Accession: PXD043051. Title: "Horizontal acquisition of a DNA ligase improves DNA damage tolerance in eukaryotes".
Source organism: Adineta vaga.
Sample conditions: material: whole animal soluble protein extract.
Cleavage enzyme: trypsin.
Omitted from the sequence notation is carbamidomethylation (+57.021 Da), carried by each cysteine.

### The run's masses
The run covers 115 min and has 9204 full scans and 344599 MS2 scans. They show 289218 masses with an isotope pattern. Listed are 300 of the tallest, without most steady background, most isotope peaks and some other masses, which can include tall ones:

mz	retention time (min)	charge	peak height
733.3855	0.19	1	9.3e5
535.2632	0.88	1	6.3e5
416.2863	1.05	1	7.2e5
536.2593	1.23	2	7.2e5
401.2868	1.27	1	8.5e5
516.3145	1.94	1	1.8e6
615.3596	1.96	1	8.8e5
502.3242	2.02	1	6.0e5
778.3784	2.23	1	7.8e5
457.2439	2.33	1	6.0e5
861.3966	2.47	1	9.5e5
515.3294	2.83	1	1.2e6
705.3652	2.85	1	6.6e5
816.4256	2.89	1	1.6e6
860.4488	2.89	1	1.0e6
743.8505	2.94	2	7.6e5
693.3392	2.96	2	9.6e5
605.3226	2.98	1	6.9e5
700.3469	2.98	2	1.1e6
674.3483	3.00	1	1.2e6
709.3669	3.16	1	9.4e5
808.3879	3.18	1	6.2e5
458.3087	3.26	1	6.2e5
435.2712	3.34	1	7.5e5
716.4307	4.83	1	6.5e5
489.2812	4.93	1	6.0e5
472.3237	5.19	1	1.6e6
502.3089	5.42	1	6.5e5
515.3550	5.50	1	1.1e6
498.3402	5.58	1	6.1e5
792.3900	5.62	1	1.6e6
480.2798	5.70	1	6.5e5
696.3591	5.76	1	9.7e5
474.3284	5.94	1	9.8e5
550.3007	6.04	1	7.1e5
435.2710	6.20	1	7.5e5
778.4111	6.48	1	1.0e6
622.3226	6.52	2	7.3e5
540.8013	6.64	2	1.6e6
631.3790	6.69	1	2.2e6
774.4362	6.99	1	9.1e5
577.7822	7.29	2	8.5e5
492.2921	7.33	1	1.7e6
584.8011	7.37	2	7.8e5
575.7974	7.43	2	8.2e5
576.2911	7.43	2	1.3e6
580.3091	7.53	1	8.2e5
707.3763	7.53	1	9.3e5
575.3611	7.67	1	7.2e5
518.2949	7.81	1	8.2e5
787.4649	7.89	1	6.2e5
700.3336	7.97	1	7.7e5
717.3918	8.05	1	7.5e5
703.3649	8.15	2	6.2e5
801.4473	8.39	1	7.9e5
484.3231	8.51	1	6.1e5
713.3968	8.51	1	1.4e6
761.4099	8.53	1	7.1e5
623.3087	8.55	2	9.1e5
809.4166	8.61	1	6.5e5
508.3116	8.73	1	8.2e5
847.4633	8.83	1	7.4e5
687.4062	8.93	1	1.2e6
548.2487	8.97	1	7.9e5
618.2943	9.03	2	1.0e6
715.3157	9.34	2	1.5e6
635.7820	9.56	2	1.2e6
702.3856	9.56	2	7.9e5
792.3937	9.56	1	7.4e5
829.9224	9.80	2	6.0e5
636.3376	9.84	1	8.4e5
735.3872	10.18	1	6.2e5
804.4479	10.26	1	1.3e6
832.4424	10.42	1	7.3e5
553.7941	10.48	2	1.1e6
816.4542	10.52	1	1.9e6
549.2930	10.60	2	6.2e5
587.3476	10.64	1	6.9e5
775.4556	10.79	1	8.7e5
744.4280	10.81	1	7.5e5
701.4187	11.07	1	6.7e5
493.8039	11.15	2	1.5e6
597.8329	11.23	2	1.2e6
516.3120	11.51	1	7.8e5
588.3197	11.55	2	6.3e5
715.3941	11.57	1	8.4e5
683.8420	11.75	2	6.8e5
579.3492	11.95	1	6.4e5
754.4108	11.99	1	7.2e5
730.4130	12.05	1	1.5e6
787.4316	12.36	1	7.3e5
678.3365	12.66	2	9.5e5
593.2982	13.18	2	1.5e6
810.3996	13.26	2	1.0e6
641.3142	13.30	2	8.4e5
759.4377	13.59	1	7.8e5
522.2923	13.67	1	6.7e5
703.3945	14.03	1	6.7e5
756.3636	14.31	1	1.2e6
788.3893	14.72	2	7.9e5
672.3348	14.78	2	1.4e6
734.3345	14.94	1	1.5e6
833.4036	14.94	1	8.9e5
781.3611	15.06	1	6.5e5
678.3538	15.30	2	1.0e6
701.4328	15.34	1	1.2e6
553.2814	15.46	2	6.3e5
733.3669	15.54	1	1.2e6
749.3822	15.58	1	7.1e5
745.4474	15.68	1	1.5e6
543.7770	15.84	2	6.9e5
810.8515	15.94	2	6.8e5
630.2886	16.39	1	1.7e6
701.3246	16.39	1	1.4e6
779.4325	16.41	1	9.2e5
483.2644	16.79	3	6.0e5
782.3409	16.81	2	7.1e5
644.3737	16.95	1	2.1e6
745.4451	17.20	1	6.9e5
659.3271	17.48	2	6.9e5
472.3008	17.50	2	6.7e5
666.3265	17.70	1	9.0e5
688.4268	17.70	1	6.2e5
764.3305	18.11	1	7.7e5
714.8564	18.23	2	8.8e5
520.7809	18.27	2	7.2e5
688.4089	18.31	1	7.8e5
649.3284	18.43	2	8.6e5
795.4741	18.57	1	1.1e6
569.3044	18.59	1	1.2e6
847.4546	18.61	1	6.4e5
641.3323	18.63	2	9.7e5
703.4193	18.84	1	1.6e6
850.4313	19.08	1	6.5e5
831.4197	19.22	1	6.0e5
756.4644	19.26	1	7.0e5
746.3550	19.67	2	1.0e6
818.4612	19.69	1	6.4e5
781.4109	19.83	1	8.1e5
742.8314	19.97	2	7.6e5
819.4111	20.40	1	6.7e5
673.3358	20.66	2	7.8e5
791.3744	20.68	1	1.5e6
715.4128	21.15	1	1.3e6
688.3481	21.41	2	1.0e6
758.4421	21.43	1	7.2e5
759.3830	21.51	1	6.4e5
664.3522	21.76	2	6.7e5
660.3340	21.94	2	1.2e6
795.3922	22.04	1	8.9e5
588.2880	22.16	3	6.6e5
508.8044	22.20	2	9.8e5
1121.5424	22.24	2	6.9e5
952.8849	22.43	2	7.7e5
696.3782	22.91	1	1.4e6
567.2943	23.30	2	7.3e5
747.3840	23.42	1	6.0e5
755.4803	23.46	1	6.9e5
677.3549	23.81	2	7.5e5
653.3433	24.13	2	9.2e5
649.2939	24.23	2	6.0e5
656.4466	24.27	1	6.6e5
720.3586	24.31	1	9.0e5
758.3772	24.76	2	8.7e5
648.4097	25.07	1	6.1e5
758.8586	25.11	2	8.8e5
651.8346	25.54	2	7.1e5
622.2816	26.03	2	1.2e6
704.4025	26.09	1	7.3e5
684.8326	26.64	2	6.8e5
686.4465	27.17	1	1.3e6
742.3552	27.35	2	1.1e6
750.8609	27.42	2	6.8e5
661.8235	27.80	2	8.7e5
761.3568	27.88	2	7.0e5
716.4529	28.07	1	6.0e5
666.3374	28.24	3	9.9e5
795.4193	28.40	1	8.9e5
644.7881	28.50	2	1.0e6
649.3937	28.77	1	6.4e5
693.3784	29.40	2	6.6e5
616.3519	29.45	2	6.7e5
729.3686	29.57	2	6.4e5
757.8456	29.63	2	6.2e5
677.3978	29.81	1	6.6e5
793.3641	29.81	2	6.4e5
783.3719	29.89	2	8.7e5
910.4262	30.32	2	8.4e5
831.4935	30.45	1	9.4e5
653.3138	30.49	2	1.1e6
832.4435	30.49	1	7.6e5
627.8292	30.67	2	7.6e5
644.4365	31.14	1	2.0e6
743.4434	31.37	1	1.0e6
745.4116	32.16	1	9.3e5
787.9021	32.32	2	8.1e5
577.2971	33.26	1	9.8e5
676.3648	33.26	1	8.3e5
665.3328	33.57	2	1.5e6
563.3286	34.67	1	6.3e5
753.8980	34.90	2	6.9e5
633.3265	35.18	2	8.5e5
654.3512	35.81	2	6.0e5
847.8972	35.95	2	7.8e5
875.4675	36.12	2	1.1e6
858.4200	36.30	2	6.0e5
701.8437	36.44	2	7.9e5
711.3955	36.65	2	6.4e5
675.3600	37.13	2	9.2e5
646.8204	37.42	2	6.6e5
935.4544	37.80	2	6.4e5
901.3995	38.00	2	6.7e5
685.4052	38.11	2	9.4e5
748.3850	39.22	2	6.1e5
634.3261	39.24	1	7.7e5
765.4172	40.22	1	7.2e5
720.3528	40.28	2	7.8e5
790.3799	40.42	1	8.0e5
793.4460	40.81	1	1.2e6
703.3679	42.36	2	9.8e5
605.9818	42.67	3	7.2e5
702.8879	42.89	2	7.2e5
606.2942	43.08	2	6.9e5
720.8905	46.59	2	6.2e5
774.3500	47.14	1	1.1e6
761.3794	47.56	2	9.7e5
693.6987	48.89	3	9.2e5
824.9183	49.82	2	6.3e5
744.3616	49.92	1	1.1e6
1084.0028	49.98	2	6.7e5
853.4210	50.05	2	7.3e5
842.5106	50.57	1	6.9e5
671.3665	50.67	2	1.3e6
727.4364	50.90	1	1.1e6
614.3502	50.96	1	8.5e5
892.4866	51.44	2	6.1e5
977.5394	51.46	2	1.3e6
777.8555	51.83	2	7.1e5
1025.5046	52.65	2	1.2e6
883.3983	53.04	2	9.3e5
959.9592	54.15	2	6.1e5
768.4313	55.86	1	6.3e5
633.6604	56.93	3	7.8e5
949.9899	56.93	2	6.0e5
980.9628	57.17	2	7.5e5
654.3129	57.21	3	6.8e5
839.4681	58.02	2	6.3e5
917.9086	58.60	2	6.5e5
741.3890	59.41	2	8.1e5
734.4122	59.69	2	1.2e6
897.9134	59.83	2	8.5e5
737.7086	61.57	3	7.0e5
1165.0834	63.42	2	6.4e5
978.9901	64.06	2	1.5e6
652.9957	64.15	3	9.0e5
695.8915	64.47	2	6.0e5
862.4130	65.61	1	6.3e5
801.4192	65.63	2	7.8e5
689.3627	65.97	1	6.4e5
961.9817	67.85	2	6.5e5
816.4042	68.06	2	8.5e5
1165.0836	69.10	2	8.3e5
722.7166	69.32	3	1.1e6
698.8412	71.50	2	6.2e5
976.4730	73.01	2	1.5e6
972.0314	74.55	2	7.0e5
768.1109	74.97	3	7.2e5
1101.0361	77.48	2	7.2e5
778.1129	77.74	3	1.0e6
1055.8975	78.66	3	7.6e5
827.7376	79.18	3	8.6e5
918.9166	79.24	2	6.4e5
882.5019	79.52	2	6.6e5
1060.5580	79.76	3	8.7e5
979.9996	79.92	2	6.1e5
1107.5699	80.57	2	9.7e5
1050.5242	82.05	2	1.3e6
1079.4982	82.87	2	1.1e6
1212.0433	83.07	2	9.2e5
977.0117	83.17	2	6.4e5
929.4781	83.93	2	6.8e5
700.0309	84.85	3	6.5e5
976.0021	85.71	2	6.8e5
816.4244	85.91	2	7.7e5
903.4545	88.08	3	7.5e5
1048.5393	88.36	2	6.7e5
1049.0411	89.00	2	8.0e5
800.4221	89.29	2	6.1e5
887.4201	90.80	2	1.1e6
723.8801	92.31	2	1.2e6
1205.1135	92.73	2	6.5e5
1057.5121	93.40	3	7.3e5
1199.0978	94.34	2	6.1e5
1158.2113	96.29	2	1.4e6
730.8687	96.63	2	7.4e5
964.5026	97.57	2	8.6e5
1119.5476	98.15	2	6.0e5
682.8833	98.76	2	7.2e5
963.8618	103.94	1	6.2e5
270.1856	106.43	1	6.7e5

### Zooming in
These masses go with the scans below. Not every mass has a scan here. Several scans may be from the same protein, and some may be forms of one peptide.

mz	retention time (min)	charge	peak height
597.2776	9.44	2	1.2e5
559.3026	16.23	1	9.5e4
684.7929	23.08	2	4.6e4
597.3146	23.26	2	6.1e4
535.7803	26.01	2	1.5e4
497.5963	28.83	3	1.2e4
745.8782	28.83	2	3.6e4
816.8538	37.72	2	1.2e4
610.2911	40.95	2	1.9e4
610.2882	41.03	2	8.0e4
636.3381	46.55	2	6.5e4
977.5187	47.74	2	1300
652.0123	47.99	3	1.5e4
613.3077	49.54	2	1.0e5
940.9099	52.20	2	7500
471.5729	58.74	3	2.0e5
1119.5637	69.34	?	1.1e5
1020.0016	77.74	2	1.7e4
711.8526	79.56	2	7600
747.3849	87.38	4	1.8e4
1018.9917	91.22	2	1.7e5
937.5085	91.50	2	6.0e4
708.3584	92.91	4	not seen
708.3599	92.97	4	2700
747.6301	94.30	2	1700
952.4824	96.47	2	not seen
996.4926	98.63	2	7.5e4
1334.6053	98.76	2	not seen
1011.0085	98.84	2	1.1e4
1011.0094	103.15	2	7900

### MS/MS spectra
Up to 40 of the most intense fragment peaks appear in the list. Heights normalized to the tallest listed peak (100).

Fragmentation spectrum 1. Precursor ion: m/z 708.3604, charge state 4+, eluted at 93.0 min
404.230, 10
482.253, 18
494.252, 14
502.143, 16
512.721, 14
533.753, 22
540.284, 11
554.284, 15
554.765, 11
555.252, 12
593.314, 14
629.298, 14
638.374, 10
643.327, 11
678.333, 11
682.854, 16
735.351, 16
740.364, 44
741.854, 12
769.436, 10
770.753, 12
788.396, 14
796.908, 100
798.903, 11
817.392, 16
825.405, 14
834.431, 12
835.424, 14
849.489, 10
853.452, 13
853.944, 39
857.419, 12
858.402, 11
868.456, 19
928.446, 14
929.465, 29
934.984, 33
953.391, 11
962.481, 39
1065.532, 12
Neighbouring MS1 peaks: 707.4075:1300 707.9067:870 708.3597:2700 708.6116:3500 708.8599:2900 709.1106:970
Possible peptides:
* NNIQHAGVQYILDSVIHALDQNPDR (90%)
Explained peaks:
mz,ion
796.908,y14(2+)
740.364,y13(2+)
962.481,b9
934.984,y16(2+)
735.351,b7
682.854,y12(2+)
817.392,b8-NH3
788.396,y14-NH3(2+)
629.298,y5
928.446,y8
853.452,y15(2+)
857.419,y7
834.431,b8
554.765,b10-NH3(2+)
678.333,b6

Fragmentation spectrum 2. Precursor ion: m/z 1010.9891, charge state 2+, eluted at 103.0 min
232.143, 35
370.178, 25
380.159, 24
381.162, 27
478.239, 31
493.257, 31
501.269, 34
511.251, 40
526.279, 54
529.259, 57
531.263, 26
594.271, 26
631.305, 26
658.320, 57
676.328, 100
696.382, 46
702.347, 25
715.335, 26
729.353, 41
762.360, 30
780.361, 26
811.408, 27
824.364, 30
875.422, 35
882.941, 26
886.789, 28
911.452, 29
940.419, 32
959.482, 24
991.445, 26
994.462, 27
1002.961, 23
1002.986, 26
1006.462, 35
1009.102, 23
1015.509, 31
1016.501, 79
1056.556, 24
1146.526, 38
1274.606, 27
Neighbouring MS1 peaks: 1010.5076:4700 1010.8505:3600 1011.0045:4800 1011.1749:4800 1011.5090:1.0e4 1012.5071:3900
Possible peptides:
* EQASLFAQMGFDGLFFGR (99%)
Explained peaks:
mz,ion
676.328,b6
529.259,b5
658.320,b6-H2O
526.279,y4
696.382,y6
729.353,b7-H2O
511.251,b5-H2O
1146.526,y10
875.422,b8
232.143,y2
1006.462,b9
501.269,a5
1015.509,y9
811.408,y7
1274.606,y11

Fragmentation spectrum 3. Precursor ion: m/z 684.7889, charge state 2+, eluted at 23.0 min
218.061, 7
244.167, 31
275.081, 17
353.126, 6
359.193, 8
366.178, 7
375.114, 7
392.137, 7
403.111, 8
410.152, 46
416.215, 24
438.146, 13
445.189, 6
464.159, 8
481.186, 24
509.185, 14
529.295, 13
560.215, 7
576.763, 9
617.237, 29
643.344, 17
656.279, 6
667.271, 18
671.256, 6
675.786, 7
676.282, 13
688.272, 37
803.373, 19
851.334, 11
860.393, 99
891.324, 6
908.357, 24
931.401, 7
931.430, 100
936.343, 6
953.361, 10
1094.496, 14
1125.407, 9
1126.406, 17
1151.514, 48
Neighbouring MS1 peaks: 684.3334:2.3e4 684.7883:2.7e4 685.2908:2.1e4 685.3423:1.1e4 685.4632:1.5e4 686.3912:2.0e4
Possible peptides:
* GCGYAACNVGDPK (99%)
Explained peaks:
mz,ion
931.430,y9
860.393,y8
1151.514,y11
410.152,a4
244.167,y2
481.186,a5
416.215,y4
275.081,b3
509.185,b5
1094.496,y10
438.146,b4
676.282,precursor-NH3(2+)
953.361,b9
1125.407,b11
359.193,y3
218.061,b2
675.786,precursor-H2O(2+)
936.343,b9-NH3
445.189,internal-ACNV
656.279,y12(2+)

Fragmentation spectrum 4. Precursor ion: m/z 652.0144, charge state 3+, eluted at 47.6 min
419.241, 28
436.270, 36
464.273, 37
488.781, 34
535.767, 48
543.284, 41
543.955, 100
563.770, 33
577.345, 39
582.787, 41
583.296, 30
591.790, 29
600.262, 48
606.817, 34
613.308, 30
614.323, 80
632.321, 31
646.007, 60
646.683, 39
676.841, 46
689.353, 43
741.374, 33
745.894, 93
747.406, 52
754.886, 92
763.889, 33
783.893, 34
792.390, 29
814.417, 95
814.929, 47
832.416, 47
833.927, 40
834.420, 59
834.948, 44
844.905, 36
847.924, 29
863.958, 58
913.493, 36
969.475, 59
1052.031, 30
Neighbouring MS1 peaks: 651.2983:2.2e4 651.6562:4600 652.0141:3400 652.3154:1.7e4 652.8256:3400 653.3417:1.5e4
Possible peptides:
* LNVHIVAHTHDDVGWLK (80%)
* INVHIVAHTHDDVGWLK (20%)
I/L variants: identical fragment masses.
Explained peaks, taking the likeliest candidate:
mz,ion
814.417,y14(2+)
745.894,y13(2+)
754.886,b14(2+)
614.323,y16(3+)
646.007,precursor-H2O(3+)
969.475,y8
863.958,y15(2+)
535.767,y9(2+)
832.416,y7
676.841,b12(2+)
689.353,y12(2+)
543.284,y14(3+)
577.345,b5
847.924,b15(2+)

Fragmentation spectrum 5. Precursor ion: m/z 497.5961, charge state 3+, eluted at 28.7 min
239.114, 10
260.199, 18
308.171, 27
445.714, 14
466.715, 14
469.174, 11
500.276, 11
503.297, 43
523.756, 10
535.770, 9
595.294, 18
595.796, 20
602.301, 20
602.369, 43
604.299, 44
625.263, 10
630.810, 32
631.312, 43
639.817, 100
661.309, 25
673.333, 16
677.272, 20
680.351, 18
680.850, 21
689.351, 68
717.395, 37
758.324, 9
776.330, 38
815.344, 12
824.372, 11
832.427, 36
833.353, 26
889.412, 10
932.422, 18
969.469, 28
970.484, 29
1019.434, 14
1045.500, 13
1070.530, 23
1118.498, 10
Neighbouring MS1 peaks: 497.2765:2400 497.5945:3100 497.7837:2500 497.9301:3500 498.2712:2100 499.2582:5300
Possible peptides:
* IVAHTHDDVGWLK (99%)
Explained peaks:
mz,ion
639.817,y11(2+)
689.351,y12(2+)
604.299,y10(2+)
503.297,y4
602.369,y5
631.312,y11-NH3(2+)
717.395,y6
832.427,y7
630.810,y11-H2O(2+)
970.484,b9-H2O
308.171,internal-VAH
1070.530,y9
680.850,y12-H2O(2+) M+1
595.796,y10-H2O(2+) M+1
595.294,y10-H2O(2+)
680.351,y12-H2O(2+)
260.199,y2
1045.500,b10
889.412,b8
239.114,internal-HT
535.770,y9(2+)

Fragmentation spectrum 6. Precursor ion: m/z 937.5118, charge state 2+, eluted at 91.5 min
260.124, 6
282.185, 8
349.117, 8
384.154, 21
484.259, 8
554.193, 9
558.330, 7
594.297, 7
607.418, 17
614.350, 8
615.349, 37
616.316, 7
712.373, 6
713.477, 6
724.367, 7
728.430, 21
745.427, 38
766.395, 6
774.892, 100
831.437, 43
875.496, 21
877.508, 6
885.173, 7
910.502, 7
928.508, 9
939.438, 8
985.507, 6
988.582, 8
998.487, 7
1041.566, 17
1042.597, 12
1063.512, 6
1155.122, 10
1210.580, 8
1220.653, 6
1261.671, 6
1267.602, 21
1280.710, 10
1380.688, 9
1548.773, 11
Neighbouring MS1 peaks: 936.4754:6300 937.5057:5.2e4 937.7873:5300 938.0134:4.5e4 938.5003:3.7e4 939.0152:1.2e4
Possible peptides:
* VLLPALGFNTYYFEVK (90%)
Explained peaks:
mz,ion
774.892,y13(2+)
831.437,y14(2+)
1267.602,y10
607.418,b6
1548.773,y13
1380.688,y11
928.508,precursor-H2O(2+)
1210.580,y9
1063.512,y8

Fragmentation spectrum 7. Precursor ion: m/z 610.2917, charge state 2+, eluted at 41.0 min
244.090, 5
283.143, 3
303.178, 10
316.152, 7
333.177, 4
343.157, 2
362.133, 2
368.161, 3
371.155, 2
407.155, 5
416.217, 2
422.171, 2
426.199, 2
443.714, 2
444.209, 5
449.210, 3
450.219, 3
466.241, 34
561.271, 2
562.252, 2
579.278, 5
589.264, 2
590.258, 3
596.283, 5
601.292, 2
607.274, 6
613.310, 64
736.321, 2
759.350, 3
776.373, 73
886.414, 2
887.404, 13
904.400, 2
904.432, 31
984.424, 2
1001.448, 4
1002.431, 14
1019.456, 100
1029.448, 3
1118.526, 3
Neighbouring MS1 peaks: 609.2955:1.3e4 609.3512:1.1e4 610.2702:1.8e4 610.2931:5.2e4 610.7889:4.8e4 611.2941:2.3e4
Possible peptides:
* TVDQYFYGAR (99%)
Explained peaks:
mz,ion
1019.456,y8
776.373,y6
613.310,y5
466.241,y4
904.432,y7
1002.431,y8-NH3
887.404,y7-NH3
303.178,y3
316.152,b3
607.274,b5
444.209,b4
407.155,internal-DQY
596.283,y5-NH3
579.278,a5
1001.448,y8-H2O
449.210,y4-NH3
368.161,internal-FYG
1118.526,y9
759.350,y6-NH3
589.264,b5-H2O
416.217,a4
426.199,b4-H2O
601.292,precursor-H2O(2+)

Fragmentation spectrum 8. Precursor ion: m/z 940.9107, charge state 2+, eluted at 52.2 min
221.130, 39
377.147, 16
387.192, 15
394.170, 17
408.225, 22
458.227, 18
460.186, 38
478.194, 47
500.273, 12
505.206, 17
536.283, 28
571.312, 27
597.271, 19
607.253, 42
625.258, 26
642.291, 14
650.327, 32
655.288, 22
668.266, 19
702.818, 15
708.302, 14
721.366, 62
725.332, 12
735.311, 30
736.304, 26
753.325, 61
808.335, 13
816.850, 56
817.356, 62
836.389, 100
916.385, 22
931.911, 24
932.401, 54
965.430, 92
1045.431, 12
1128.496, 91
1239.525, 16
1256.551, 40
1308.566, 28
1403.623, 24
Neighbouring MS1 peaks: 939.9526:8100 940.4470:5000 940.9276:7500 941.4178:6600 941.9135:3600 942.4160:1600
Possible peptides:
* TFGGDFQYEDANQNFK (99%)
Explained peaks:
mz,ion
836.389,y7
965.430,y8
1128.496,y9
721.366,y6
817.356,y14(2+) M+1
753.325,b7
816.850,y14(2+)
932.401,precursor-NH3(2+)
478.194,b5
607.253,b6-H2O
1256.551,y10
221.130,a2
460.186,b5-H2O
650.327,y5
735.311,b7-H2O
536.283,y4
625.258,b6
1403.623,y11
931.911,precursor-H2O(2+)
916.385,b8
408.225,y3
597.271,a6
377.147,internal-FGGD
1239.525,y10-NH3
808.335,y14-NH3(2+)
1045.431,b9

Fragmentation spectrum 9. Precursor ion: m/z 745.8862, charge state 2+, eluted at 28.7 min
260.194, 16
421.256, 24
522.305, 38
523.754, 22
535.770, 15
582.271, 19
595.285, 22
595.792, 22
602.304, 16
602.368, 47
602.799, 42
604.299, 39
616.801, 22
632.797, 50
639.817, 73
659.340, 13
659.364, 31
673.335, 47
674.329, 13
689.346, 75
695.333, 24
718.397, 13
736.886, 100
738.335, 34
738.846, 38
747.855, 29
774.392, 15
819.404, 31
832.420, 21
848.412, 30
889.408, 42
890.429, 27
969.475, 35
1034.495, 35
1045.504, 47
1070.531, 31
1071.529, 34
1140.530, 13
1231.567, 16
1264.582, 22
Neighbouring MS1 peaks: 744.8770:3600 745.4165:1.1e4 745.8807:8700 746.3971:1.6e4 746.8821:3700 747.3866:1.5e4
The same neutral mass as scan 5, in a different charge state and at about the same time. Shared peaks include scan 5's y2, y5, y7, y9, y9(2+), y10(2+), y11(2+) and y12(2+).
Possible peptides:
* IVAHTHDDVGWLK (99%)
Explained peaks:
mz,ion
736.886,precursor-H2O(2+)
689.346,y12(2+)
639.817,y11(2+)
1045.504,b10
602.368,y5
889.408,b8
604.299,y10(2+)
522.305,b5
969.475,y8
1071.529,y9 M+1
659.364,b6
1070.531,y9
421.256,b4
595.792,y10-NH3(2+)
595.285,y10-H2O(2+)
832.420,y7
1231.567,b11
260.194,y2
774.392,b7
535.770,y9(2+)

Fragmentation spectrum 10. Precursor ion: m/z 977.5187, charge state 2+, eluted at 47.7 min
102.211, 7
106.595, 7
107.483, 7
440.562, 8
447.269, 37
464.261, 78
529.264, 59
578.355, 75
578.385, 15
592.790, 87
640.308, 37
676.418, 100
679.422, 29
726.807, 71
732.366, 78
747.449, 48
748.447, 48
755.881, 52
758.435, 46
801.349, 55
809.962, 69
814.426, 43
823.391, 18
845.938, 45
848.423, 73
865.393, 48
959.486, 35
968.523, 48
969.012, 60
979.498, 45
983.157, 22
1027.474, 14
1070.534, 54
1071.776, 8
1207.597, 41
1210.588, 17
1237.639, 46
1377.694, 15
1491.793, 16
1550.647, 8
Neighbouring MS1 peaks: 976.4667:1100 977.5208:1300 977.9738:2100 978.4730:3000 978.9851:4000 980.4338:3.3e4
Possible peptides:
* LNVHIVAHTHDDVGWLK (70%)
* INVHIVAHTHDDVGWLK (20%)
I/L variants: identical fragment masses.
Explained peaks, taking the likeliest candidate:
mz,ion
676.418,b6
464.261,b4
969.012,precursor-NH3(2+)
1070.534,y9
747.449,b7
968.523,precursor-H2O(2+)
1237.639,b11
814.426,y14(2+)
1207.597,y10
1377.694,y12

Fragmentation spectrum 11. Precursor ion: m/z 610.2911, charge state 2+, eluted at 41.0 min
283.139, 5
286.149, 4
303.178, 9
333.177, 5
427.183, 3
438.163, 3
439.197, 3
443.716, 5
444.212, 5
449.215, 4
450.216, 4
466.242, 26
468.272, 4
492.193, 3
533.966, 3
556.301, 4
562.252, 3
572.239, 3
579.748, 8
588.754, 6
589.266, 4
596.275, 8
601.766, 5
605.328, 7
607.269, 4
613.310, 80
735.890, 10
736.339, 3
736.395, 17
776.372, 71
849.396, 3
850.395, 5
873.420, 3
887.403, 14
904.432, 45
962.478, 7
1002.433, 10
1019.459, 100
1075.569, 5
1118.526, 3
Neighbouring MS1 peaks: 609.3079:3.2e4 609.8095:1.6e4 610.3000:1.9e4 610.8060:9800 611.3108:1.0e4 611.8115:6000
Same precursor as scan 7 and at about the same time. Recurring here: that scan's b5, y3, y4, y5, y6, y7, y8 and y9.
Possible peptides:
* TVDQYFYGAR (99%)
Explained peaks:
mz,ion
1019.459,y8
613.310,y5
776.372,y6
904.432,y7
466.242,y4
887.403,y7-NH3
1002.433,y8-NH3
303.178,y3
444.212,b4
607.269,b5
286.149,y3-NH3
449.215,y4-NH3
589.266,b5-H2O
439.197,internal-QYF
427.183,b4-NH3
736.339,b6-H2O
1118.526,y9

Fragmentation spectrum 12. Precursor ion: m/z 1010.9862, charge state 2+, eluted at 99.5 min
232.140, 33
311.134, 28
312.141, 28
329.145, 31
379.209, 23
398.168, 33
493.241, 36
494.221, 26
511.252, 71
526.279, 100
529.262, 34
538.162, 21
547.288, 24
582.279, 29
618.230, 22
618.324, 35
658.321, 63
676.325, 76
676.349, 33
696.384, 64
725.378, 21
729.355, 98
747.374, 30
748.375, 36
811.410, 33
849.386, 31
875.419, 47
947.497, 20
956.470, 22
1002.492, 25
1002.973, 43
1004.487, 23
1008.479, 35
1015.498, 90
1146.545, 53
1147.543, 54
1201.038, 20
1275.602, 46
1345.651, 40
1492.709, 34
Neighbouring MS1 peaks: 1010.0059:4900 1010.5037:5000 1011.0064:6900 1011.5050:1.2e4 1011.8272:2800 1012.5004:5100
The same precursor as scan 2, but 3 min earlier. Recurring here: scan 2's b6, b8, y2, y4, y6, y7, y9 and y10.
Possible peptides:
* EQASLFAQMGFDGLFFGR (99%)
Explained peaks:
mz,ion
526.279,y4
729.355,b7-H2O
1015.498,y9
676.325,b6
511.252,b5-H2O
696.384,y6
658.321,b6-H2O
1147.543,y10 M+1
1146.545,y10
875.419,b8
1345.651,y12
529.262,b5
1492.709,y13
232.140,y2
398.168,b4-H2O
811.410,y7
329.145,b3
747.374,b7
311.134,b3-H2O
379.209,y3

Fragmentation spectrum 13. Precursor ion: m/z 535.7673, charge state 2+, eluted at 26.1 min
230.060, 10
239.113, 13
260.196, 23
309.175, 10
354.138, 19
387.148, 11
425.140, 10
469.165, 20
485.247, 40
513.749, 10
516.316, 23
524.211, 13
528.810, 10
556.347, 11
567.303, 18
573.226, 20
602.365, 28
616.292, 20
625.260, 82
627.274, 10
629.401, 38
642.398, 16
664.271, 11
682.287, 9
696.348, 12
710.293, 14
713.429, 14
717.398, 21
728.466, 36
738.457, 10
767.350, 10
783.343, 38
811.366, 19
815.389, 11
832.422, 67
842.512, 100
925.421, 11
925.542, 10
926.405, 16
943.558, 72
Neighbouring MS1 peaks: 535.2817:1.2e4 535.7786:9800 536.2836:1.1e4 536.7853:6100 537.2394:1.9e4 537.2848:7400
Relative to scan 9, this peptide measures about 420.24 Da lighter. The peaks in common include scan 9's y2, y5 and y7. Shifted by that mass: that scan's b8 to 469.165 (b4 here), b10 to 625.260 (b6 here).
Possible peptides:
* THDDVGWLK (99%)
Explained peaks:
mz,ion
625.260,b6
832.422,y7
485.247,y8(2+)
602.365,y5
260.196,y2
717.398,y6
469.165,b4
354.138,b3
239.113,b2
387.148,internal-DDVG
815.389,y7-NH3

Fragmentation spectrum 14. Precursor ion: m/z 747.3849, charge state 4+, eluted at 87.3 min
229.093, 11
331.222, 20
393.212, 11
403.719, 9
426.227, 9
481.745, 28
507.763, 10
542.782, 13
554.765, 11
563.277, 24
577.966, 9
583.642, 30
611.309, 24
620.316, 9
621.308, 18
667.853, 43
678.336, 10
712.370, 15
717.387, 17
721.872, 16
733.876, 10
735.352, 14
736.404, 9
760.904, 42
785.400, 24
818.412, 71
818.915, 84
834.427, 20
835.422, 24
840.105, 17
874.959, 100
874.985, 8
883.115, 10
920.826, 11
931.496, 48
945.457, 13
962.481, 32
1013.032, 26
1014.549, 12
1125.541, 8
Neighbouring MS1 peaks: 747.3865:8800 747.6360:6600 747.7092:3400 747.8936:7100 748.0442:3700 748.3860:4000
Compared with scan 1, the neutral mass is about 156.10 Da heavier. The peaks in common include that scan's b6, b7, b8 and b9. Shifted by that mass, divided by the ion's charge: scan 1's y5 to 785.400 (y6 here), y12(2+) to 760.904 (y13(2+) here), y13(2+) to 818.412 (y14(2+) here), y14(2+) to 874.959 (y15(2+) here), y15(2+) to 931.496 (y16(2+) here).
Possible peptides:
* NNIQHAGVQYILDSVIHALDQNPDRR (99%)
Explained peaks:
mz,ion
874.959,y15(2+)
818.915,y14(2+) M+1
818.412,y14(2+)
931.496,y16(2+)
667.853,y11(2+)
760.904,y13(2+)
962.481,b9
583.642,y15(3+)
481.745,b9(2+)
1013.032,y17(2+)
611.309,y10(2+)
563.277,b10(2+)
785.400,y6
331.222,y2
834.427,b8
717.387,y12(2+)
735.352,b7
945.457,b9-NH3
542.782,y9(2+)
554.765,b10-NH3(2+)
229.093,b2
393.212,y6(2+)
678.336,b6
733.876,b13(2+)
1125.541,b10

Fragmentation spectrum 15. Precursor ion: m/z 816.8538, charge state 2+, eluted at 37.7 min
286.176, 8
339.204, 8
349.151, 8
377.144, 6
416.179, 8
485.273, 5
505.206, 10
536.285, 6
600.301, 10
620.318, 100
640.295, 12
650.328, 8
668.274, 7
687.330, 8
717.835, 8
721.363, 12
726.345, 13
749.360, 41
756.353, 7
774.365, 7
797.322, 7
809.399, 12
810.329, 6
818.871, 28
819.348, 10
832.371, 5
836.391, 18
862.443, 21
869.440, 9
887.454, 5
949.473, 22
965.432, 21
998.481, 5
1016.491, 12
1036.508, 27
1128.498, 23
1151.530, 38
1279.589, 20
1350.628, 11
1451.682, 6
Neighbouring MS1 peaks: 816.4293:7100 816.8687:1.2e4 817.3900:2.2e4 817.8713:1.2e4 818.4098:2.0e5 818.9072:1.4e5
Against scan 8, this peptide measures about 248.11 Da lighter. Shared peaks include scan 8's y4, y5, y6, y7, y8 and y9. Shifted by that mass: that scan's b6 to 377.144 (b4 here), b7 to 505.206 (b5 here), b8 to 668.274 (b6 here), b9 to 797.322 (b7 here).
Possible peptides:
* GGDFQYEDANQNFK (99%)
Explained peaks:
mz,ion
1128.498,y9
965.432,y8
836.391,y7
721.363,y6
505.206,b5
650.328,y5
349.151,a4
668.274,b6
797.322,b7
536.285,y4
377.144,b4

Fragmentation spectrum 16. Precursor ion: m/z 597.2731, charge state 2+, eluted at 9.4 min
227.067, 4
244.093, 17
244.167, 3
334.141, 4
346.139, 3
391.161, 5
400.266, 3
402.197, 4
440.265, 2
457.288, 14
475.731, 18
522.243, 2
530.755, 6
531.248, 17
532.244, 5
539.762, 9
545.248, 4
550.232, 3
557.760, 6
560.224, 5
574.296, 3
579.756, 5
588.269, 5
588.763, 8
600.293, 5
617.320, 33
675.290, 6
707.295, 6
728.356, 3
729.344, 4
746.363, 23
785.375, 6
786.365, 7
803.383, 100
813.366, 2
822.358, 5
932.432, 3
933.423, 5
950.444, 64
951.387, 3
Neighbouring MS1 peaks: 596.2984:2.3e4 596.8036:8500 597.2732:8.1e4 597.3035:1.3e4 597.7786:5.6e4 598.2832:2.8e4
Possible peptides:
* DQFGECGRPK (99%)
Explained peaks:
mz,ion
803.383,y7
950.444,y8
617.320,y5
746.363,y6
475.731,y8(2+)
244.093,b2
531.248,y9-NH3(2+)
457.288,y4
539.762,y9(2+)
588.763,precursor-NH3(2+)
786.365,y7-NH3
530.755,y9-H2O(2+)
785.375,y7-H2O
391.161,b3
933.423,y8-NH3
600.293,y5-NH3
588.269,precursor-H2O(2+)
334.141,internal-FGE
402.197,y7(2+)
729.344,y6-NH3
227.067,b2-NH3
400.266,y3
244.167,y2
728.356,y6-H2O
932.432,y8-H2O
440.265,y4-NH3

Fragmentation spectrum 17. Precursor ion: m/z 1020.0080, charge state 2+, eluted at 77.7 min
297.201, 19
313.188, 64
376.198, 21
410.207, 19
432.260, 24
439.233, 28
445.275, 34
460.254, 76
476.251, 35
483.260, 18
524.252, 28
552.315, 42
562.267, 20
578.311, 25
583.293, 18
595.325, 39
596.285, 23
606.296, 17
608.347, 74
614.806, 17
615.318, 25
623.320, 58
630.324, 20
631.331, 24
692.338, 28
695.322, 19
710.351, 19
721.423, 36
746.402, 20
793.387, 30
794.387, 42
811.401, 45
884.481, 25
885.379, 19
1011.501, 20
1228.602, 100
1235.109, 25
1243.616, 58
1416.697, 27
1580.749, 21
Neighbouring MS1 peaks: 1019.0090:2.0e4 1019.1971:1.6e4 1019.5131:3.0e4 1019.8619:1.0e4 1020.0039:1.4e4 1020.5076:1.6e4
Possible peptides:
* VNVFYSTPSCYLYALNK (85%)
* VNVFYSTPSCYIYALNK (15%)
I/L variants: identical fragment masses.
Explained peaks, taking the likeliest candidate:
mz,ion
1228.602,y10
460.254,b4
608.347,y5
313.188,b3
623.320,b5
811.401,b7
794.387,b7-NH3
595.325,a5
721.423,y6
445.275,y4
793.387,b7-H2O
692.338,b6-H2O
524.252,internal-NVFY
1416.697,y12
884.481,y7
432.260,a4
1011.501,precursor-NH3(2+)
710.351,b6
410.207,internal-VFY
614.806,y10(2+)
606.296,b5-NH3

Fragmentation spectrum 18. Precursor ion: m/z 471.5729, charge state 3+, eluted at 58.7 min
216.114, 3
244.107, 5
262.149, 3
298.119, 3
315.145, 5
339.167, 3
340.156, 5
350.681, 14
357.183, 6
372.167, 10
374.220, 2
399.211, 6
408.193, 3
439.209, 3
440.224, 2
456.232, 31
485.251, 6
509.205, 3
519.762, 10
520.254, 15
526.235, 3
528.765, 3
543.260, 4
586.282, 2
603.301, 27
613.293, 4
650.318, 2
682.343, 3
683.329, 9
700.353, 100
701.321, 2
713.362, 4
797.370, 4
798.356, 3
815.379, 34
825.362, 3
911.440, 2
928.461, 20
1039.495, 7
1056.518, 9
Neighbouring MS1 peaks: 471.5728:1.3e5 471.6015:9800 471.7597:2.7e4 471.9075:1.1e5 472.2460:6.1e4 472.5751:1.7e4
Possible peptides:
* LGWQIDPFGHSR (50%)
* IGWQIDPFGHSR (50%)
I/L variants: identical fragment masses.
Explained peaks, taking the likeliest candidate:
mz,ion
700.353,y6
815.379,y7
456.232,y4
603.301,y5
928.461,y8
520.254,y9-NH3(2+)
350.681,y6(2+)
519.762,y9-H2O(2+)
372.167,internal-GWQ
1056.518,y9
683.329,y6-NH3
1039.495,y9-NH3
399.211,y3
485.251,b4
244.107,internal-GW
315.145,internal-WQ
543.260,internal-WQID
713.362,b6
613.293,y10-NH3(2+)
797.370,y7-H2O
528.765,y9(2+)
798.356,y7-NH3
408.193,y7(2+)
682.343,y6-H2O
439.209,y4-NH3
262.149,y2
216.114,internal-GW-CO
650.318,y11(2+)
911.440,y8-NH3

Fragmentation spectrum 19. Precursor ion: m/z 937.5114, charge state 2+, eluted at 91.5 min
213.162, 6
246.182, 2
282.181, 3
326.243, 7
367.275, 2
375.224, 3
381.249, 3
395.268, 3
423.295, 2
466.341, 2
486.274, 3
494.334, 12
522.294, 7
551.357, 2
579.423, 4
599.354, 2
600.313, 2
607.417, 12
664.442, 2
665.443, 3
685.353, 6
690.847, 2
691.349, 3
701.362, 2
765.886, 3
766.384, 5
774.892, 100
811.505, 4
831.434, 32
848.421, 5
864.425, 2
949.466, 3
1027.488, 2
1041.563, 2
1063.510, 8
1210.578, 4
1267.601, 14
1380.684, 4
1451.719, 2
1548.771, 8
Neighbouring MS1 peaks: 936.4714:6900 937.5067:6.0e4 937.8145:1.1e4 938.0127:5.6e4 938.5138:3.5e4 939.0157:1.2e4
The same precursor as scan 6 and at about the same time. Shared peaks include scan 6's b6, y8, y9, y10, y11, y13, y13(2+) and y14(2+).
Possible peptides:
* VLLPALGFNTYYFEVK (99%)
Explained peaks:
mz,ion
774.892,y13(2+)
831.434,y14(2+)
1267.601,y10
607.417,b6
494.334,b5
1548.771,y13
1063.510,y8
326.243,b3
522.294,y4
685.353,y5
213.162,b2
848.421,y6
766.384,y13-NH3(2+)
1380.684,y11
1210.578,y9
811.505,b8
579.423,a6
375.224,y3
486.274,internal-PALGF
949.466,y7
765.886,y13-H2O(2+)
282.181,internal-LPA
395.268,internal-LLPA
664.442,b7
600.313,internal-PALGFN
466.341,a5
1451.719,y12
423.295,b4
246.182,y2
690.847,y11(2+)

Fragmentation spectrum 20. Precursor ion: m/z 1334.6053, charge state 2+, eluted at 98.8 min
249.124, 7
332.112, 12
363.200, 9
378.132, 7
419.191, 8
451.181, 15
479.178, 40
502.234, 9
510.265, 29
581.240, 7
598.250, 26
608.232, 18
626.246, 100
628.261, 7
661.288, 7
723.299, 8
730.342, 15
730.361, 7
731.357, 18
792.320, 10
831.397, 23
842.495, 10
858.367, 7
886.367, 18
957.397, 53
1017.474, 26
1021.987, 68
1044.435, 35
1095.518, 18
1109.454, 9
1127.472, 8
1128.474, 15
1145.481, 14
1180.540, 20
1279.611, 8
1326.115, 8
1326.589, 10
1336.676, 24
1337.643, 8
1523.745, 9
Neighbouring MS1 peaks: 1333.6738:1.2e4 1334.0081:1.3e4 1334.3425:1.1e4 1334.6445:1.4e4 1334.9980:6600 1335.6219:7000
Possible peptides:
* TDDFFPYASTPFVYWTGYFTSR (99%)
Explained peaks:
mz,ion
626.246,b5
1021.987,y17(2+)
957.397,b8
479.178,b4
1044.435,b9
510.265,y4
598.250,a5
1017.474,y8
831.397,y7
1180.540,y9
886.367,b7
608.232,b5-H2O
1095.518,y18(2+)
451.181,a4
1145.481,b10
332.112,b3
1523.745,y12
363.200,y3
1279.611,y10
419.191,internal-PYAS
723.299,b6
1127.472,b10-H2O
1326.115,precursor-NH3(2+)
378.132,internal-DDF
249.124,internal-FT
858.367,a7
730.361,y6

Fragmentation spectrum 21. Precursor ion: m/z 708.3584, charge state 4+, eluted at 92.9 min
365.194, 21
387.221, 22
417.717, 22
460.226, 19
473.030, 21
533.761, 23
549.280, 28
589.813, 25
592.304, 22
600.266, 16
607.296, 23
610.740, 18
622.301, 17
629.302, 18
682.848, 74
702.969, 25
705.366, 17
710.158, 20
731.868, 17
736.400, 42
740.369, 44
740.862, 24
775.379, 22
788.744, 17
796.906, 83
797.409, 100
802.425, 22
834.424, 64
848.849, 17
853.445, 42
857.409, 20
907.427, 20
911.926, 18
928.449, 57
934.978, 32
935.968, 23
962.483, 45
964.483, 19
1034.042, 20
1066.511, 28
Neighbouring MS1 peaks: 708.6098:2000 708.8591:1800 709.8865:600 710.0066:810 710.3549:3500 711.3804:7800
Same precursor as scan 1 and at about the same time. Shared peaks include that scan's y5, y7, y8, y12(2+), y13(2+), y14(2+), y15(2+) and y16(2+).
Possible peptides:
* NNIQHAGVQYILDSVIHALDQNPDR (90%)
Explained peaks:
mz,ion
797.409,y14(2+) M+1
796.906,y14(2+)
682.848,y12(2+)
834.424,b8
928.449,y8
962.483,b9
740.369,y13(2+)
853.445,y15(2+)
934.978,y16(2+)
607.296,b5
417.717,b8(2+)
365.194,internal-HAGV
857.409,y7
629.302,y5

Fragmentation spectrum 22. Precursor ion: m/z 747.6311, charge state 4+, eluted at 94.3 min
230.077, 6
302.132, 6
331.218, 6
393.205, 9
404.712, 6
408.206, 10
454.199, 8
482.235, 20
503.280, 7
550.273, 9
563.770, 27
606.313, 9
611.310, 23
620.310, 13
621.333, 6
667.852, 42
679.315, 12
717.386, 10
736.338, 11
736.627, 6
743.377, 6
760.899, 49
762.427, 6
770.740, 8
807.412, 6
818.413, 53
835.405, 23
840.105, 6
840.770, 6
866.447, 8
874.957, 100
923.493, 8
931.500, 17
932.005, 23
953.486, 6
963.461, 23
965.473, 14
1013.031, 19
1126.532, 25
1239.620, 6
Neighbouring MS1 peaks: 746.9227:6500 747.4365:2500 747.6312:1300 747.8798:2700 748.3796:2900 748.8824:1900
Against scan 14, the neutral mass is about 0.98 Da heavier. Shared peaks include scan 14's y10(2+), y11(2+), y12(2+), y13(2+), y14(2+), y15(2+), y16(2+) and y17(2+). Shifted by that mass: scan 14's b2 to 230.077, b6 to 679.315, b7 to 736.338, b8 to 835.405, b9 to 963.461.
Possible peptides:
* N[Deamidated]NIQHAGVQYILDSVIHALDQNPDRR (75%)
* NN[Deamidated]IQHAGVQYILDSVIHALDQNPDRR (20%)
Too few site-determining ions to place the modification firmly.
Explained peaks, taking the likeliest candidate:
mz,ion
874.957,y15(2+)
818.413,y14(2+)
760.899,y13(2+)
667.852,y11(2+)
563.770,b10(2+)
1126.532,b10
963.461,b9
932.005,y16(2+) M+1
611.310,y10(2+)
835.405,b8
482.235,b9(2+)
1013.031,y17(2+)
931.500,y16(2+)
620.310,b11(2+)
679.315,b6
736.338,b7
717.386,y12(2+)
393.205,y6(2+)
454.199,b4-NH3
866.447,y15-NH3(2+)
1239.620,b11
807.412,a8
331.218,y2
621.333,y16(3+)
743.377,precursor-NH3(4+)
230.077,b2

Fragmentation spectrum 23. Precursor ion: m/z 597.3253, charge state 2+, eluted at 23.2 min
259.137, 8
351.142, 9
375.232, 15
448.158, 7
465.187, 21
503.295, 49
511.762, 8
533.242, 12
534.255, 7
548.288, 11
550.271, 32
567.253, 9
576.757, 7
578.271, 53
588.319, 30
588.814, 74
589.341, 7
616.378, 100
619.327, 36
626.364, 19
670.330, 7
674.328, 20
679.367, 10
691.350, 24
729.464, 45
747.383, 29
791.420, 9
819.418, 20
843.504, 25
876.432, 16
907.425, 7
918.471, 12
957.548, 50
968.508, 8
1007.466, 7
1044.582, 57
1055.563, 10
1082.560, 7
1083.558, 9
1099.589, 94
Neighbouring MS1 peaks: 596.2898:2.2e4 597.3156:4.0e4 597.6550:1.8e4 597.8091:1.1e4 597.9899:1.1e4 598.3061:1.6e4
Possible peptides:
* [Formyl]-HANNILQVTR (85%)
Explained peaks:
mz,ion
616.378,y5
588.814,precursor-NH3(2+)
578.271,b5
957.548,y8
503.295,y4
729.464,y6
550.271,a5
588.319,precursor-H2O(2+)
843.504,y7
691.350,b6
465.187,b4
819.418,b7
674.328,b6-NH3
375.232,y3
918.471,b8
351.142,b3
791.420,a7
259.137,y2-NH3
448.158,b4-NH3

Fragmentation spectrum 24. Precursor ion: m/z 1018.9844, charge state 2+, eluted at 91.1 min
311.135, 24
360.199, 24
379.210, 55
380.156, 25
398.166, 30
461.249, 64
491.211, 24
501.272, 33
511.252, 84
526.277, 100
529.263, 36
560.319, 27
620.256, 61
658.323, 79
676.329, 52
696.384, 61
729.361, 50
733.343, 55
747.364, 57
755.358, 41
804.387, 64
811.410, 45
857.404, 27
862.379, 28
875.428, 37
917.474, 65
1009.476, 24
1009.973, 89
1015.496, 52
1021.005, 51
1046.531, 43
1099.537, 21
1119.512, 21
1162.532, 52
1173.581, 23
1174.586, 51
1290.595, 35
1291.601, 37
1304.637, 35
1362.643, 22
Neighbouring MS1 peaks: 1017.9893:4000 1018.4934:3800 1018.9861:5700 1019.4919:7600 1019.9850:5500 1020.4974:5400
Compared with scan 2, this peptide measures about 15.99 Da heavier. Recurring here: scan 2's b5, b6, b8, y4, y6, y7 and y9. Shifted by that mass: scan 2's y10 to 1162.532, y11 to 1290.595.
Possible peptides:
* EQASLFAQM[Oxidation]GFDGLFFGR (99%)
Explained peaks:
mz,ion
526.277,y4
1009.973,precursor-H2O(2+)
511.252,b5-H2O
658.323,b6-H2O
696.384,y6
747.364,b7
379.210,y3
1162.532,y10
676.329,b6
1015.496,y9
729.361,b7-H2O
811.410,y7
875.428,b8
1291.601,y11 M+1
529.263,b5
1290.595,y11
398.166,b4-H2O
311.135,b3-H2O

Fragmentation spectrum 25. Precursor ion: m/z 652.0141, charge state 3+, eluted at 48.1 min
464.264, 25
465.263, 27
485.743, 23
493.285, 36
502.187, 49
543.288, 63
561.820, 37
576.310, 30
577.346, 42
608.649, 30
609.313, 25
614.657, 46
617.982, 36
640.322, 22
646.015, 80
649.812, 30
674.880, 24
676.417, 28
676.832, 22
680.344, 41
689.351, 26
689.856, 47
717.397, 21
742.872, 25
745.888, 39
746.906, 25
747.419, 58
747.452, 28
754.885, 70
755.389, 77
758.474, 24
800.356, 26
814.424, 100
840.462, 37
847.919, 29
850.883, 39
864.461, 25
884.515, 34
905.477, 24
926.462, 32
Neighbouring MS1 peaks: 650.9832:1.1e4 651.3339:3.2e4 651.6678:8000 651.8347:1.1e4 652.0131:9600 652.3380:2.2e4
Possible peptides:
* LNVHIVAHTHDDVGWLK (80%)
* INVHIVAHTHDDVGWLK (20%)
I/L variants: identical fragment masses.
Explained peaks, taking the likeliest candidate:
mz,ion
814.424,y14(2+)
646.015,precursor-H2O(3+)
755.389,b14(2+) M+1
754.885,b14(2+)
543.288,y14(3+)
577.346,b5
680.344,y12-H2O(2+)
745.888,y13(2+)
561.820,b10(2+)
493.285,b9(2+)
884.515,b8
576.310,y15(3+)
847.919,b15(2+)
676.417,b6
747.452,b7
689.351,y12(2+)
464.264,b4
676.832,b12(2+)
717.397,y6

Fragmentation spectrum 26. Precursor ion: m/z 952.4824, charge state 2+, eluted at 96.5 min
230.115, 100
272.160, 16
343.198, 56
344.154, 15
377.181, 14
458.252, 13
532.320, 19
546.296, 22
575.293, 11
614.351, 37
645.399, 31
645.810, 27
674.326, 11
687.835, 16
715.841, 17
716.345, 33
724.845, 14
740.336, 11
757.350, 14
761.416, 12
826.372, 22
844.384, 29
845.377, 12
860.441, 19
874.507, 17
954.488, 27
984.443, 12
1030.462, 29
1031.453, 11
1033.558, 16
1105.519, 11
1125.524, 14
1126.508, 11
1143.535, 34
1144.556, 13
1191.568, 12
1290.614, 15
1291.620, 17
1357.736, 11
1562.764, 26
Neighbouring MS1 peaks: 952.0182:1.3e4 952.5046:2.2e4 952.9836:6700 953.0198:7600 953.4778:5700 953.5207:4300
Possible peptides:
* GSANLGEQSWLFTGILPN (90%)
Explained peaks:
mz,ion
230.115,y2
343.198,y3
614.351,y6
1143.535,b11
844.384,b9
1030.462,b10
826.372,b9-H2O
874.507,y8
1291.620,b12 M+1
272.160,internal-TGI
1290.614,b12
757.350,b8
1125.524,b11-H2O
761.416,y7
1126.508,b11-NH3

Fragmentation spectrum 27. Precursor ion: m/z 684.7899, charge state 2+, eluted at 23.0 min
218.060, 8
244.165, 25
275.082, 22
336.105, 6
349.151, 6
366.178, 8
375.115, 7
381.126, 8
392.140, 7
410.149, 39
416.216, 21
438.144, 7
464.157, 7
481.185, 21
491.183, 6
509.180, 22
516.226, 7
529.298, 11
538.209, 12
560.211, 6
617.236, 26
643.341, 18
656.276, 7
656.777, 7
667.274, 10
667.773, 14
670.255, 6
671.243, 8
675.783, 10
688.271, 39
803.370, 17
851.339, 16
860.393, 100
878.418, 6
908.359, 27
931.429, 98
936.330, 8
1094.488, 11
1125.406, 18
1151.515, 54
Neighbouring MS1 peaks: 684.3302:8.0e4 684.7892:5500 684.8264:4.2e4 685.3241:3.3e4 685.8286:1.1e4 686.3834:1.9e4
The same precursor as scan 3 and at about the same time. The peaks in common include scan 3's b11, y2, y4, y8, y9, y10, y11 and y12(2+).
Possible peptides:
* GCGYAACNVGDPK (99%)
Explained peaks:
mz,ion
860.393,y8
931.429,y9
1151.515,y11
410.149,a4
244.165,y2
509.180,b5
275.082,b3
416.216,y4
481.185,a5
1125.406,b11
1094.488,y10
675.783,precursor-H2O(2+)
218.060,b2
936.330,b9-NH3
656.777,y12(2+) M+1
656.276,y12(2+)
438.144,b4

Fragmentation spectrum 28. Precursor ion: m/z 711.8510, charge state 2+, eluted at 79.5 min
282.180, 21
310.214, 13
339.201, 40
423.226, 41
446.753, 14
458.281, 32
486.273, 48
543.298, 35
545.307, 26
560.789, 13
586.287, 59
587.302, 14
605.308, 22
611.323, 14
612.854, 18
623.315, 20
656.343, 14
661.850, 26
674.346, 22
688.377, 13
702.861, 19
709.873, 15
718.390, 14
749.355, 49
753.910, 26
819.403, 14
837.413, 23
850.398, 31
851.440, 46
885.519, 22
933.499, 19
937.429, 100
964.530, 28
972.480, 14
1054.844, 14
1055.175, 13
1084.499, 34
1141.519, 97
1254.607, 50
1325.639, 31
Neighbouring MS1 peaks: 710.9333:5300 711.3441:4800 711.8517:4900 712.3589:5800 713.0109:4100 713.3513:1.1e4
Possible peptides:
* PALGFSTYYFEK (99%)
Explained peaks:
mz,ion
937.429,y7
1141.519,y9
586.287,y4
1254.607,y10
749.355,y5
486.273,b5
423.226,y3
339.201,b4
1084.499,y8
1325.639,y11
850.398,y6
837.413,b8
674.346,b7
282.180,b3
819.403,b8-H2O
656.343,b7-H2O

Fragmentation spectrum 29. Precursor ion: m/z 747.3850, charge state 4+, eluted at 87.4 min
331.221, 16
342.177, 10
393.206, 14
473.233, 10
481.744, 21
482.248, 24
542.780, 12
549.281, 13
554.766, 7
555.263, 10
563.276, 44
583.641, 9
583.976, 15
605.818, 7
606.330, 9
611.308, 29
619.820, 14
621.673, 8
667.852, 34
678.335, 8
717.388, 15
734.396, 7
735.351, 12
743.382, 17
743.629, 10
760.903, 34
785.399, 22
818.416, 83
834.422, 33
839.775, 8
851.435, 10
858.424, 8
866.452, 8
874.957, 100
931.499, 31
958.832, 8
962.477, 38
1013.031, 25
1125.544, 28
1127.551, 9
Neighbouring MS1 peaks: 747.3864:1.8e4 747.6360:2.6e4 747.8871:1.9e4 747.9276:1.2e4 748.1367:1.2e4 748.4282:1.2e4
The same precursor as scan 14 and at about the same time. Recurring here: scan 14's y11(2+), y12(2+), y13(2+), y14(2+), y15(2+), y15(3+), y16(2+) and y17(2+).
Possible peptides:
* NNIQHAGVQYILDSVIHALDQNPDRR (99%)
Explained peaks:
mz,ion
874.957,y15(2+)
818.416,y14(2+)
563.276,b10(2+)
962.477,b9
760.903,y13(2+)
667.852,y11(2+)
834.422,b8
931.499,y16(2+)
611.308,y10(2+)
1125.544,b10
1013.031,y17(2+)
482.248,b9(2+) M+1
785.399,y6
481.744,b9(2+)
331.221,y2
583.976,y15(3+) M+1
717.388,y12(2+)
393.206,y6(2+)
619.820,b11(2+)
735.351,b7
542.780,y9(2+)
473.233,b9-NH3(2+)
342.177,b3
583.641,y15(3+)
678.335,b6
866.452,y15-NH3(2+)
839.775,y22(3+)
554.766,b10-NH3(2+)

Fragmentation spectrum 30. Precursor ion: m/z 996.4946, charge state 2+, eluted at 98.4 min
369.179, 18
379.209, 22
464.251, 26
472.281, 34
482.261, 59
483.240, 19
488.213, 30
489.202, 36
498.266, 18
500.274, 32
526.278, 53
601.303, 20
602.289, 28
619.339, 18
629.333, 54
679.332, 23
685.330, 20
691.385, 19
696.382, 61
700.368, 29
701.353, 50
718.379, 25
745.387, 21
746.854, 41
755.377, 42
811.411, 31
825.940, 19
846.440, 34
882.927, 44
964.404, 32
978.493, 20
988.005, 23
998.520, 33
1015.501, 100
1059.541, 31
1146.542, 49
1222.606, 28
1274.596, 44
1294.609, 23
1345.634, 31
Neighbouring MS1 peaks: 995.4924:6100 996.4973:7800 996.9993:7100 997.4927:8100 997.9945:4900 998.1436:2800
Possible peptides:
* EVASLFAQMGFDGLFFGR (99%)
Explained peaks:
mz,ion
1015.501,y9
696.382,y6
482.261,b5-H2O
629.333,b6-H2O
526.278,y4
1146.542,y10
1274.596,y11
746.854,y13(2+)
846.440,b8
500.274,b5
1345.634,y12
811.411,y7
700.368,b7-H2O
718.379,b7
379.209,y3
369.179,b4-H2O

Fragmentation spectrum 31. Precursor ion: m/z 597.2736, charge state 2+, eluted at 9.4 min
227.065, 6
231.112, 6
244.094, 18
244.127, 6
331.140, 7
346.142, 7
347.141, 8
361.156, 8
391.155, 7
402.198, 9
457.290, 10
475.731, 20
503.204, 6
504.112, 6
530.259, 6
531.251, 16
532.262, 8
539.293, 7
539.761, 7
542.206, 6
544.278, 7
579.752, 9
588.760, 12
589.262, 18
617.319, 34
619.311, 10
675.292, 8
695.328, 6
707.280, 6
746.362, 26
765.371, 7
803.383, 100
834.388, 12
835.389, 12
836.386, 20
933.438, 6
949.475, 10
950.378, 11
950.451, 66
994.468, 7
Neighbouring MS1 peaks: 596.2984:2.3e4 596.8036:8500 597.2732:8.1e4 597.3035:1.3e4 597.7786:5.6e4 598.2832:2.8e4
Same precursor as scan 16 and at about the same time. The peaks in common include scan 16's y4, y5, y6, y7, y7(2+), y8, y8(2+) and y9(2+).
Possible peptides:
* DQFGECGRPK (99%)
Explained peaks:
mz,ion
803.383,y7
950.451,y8
617.319,y5
746.362,y6
475.731,y8(2+)
244.094,b2
589.262,precursor-NH3(2+) M+1
531.251,y9-NH3(2+)
588.760,precursor-NH3(2+)
950.378,b8
457.290,y4
402.198,y7(2+)
391.155,b3
539.761,y9(2+)
933.438,y8-NH3
227.065,b2-NH3
503.204,internal-ECGR

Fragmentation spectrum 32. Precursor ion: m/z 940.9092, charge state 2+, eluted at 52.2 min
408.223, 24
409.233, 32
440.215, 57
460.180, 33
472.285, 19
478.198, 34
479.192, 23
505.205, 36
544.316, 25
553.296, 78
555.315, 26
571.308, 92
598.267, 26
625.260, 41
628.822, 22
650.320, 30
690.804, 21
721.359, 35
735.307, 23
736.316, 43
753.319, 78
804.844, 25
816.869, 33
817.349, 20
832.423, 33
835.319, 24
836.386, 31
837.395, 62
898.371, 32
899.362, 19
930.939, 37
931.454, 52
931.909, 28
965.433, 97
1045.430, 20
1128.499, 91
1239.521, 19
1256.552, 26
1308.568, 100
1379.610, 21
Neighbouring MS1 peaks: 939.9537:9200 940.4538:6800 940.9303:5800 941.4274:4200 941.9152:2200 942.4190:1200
The same precursor as scan 8 and at about the same time. Shared peaks include that scan's b9, y3, y5, y6, y7, y8, y9 and y10.
Possible peptides:
* TFGGDFQYEDANQNFK (99%)
Explained peaks:
mz,ion
965.433,y8
1128.499,y9
753.319,b7
625.260,b6
721.359,y6
478.198,b5
460.180,b5-H2O
898.371,b8-H2O
836.386,y7
650.320,y5
931.909,precursor-H2O(2+)
1256.552,y10
408.223,y3
735.307,b7-H2O
1045.430,b9
1239.521,y10-NH3
899.362,b8-NH3

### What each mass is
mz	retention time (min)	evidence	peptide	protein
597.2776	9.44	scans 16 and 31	DQFGECGRPK	Alpha-mannosidase (A0A813RXB4)
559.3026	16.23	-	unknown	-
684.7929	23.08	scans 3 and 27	GCGYAACNVGDPK	a variant or close relative of Alpha-mannosidase (A0A813RXB4)
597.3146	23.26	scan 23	[Formyl]-HANNILQVTR	a variant or close relative of Alpha-mannosidase (A0A813RXB4)
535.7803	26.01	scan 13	THDDVGWLK	Alpha-mannosidase (A0A813RXB4)
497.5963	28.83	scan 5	IVAHTHDDVGWLK	Alpha-mannosidase (A0A813RXB4)
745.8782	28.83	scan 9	IVAHTHDDVGWLK	Alpha-mannosidase (A0A813RXB4)
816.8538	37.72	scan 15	GGDFQYEDANQNFK	a variant or close relative of Alpha-mannosidase (A0A813RXB4)
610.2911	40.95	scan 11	TVDQYFYGAR	Alpha-mannosidase (A0A813RXB4)
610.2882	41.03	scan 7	TVDQYFYGAR	Alpha-mannosidase (A0A813RXB4)
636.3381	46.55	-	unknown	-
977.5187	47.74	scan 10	LNVHIVAHTHDDVGWLK (I or L uncertain)	Alpha-mannosidase (A0A813RXB4)
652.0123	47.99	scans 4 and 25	LNVHIVAHTHDDVGWLK (I or L uncertain)	Alpha-mannosidase (A0A813RXB4)
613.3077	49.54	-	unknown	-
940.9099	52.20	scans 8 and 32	TFGGDFQYEDANQNFK	a variant or close relative of Alpha-mannosidase (A0A813RXB4)
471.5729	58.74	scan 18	LGWQIDPFGHSR (I or L uncertain)	Alpha-mannosidase (A0A813RXB4)
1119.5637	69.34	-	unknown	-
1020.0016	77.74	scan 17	VNVFYSTPSCYLYALNK	a variant or close relative of Alpha-mannosidase (A0A813RXB4)
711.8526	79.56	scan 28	PALGFSTYYFEK	a variant or close relative of Alpha-mannosidase (A0A813RXB4)
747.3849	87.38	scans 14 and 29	NNIQHAGVQYILDSVIHALDQNPDRR	Alpha-mannosidase (A0A813RXB4)
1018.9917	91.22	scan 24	EQASLFAQM[Oxidation]GFDGLFFGR	a variant or close relative of Alpha-mannosidase (A0A813RXB4)
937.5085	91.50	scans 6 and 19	VLLPALGFNTYYFEVK	a variant or close relative of Alpha-mannosidase (A0A813RXB4)
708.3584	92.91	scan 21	NNIQHAGVQYILDSVIHALDQNPDR	Alpha-mannosidase (A0A813RXB4)
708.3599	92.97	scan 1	NNIQHAGVQYILDSVIHALDQNPDR	Alpha-mannosidase (A0A813RXB4)
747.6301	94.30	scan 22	N[Deamidated]NIQHAGVQYILDSVIHALDQNPDRR (site uncertain)	Alpha-mannosidase (A0A813RXB4)
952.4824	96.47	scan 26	GSANLGEQSWLFTGILPN	a variant or close relative of Alpha-mannosidase (A0A813RXB4)
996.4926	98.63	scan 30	EVASLFAQMGFDGLFFGR	a variant or close relative of Alpha-mannosidase (A0A813RXB4)
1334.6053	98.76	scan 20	TDDFFPYASTPFVYWTGYFTSR	a variant or close relative of Alpha-mannosidase (A0A813RXB4)
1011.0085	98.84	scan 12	EQASLFAQMGFDGLFFGR	a variant or close relative of Alpha-mannosidase (A0A813RXB4)
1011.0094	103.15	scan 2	EQASLFAQMGFDGLFFGR	a variant or close relative of Alpha-mannosidase (A0A813RXB4)

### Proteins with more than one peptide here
- Scans 1, 2, 3, 4, 5, 6, 7, 8, 9, 10, 11, 12, 13, 14, 15, 16, 17, 18, 19, 20, 21, 22, 23, 24, 25, 26, 27, 28, 29, 30, 31 and 32: 19 peptides of Alpha-mannosidase (XAT740_LOCUS2479, A0A813RXB4, Adineta ricciae) or of its close relatives.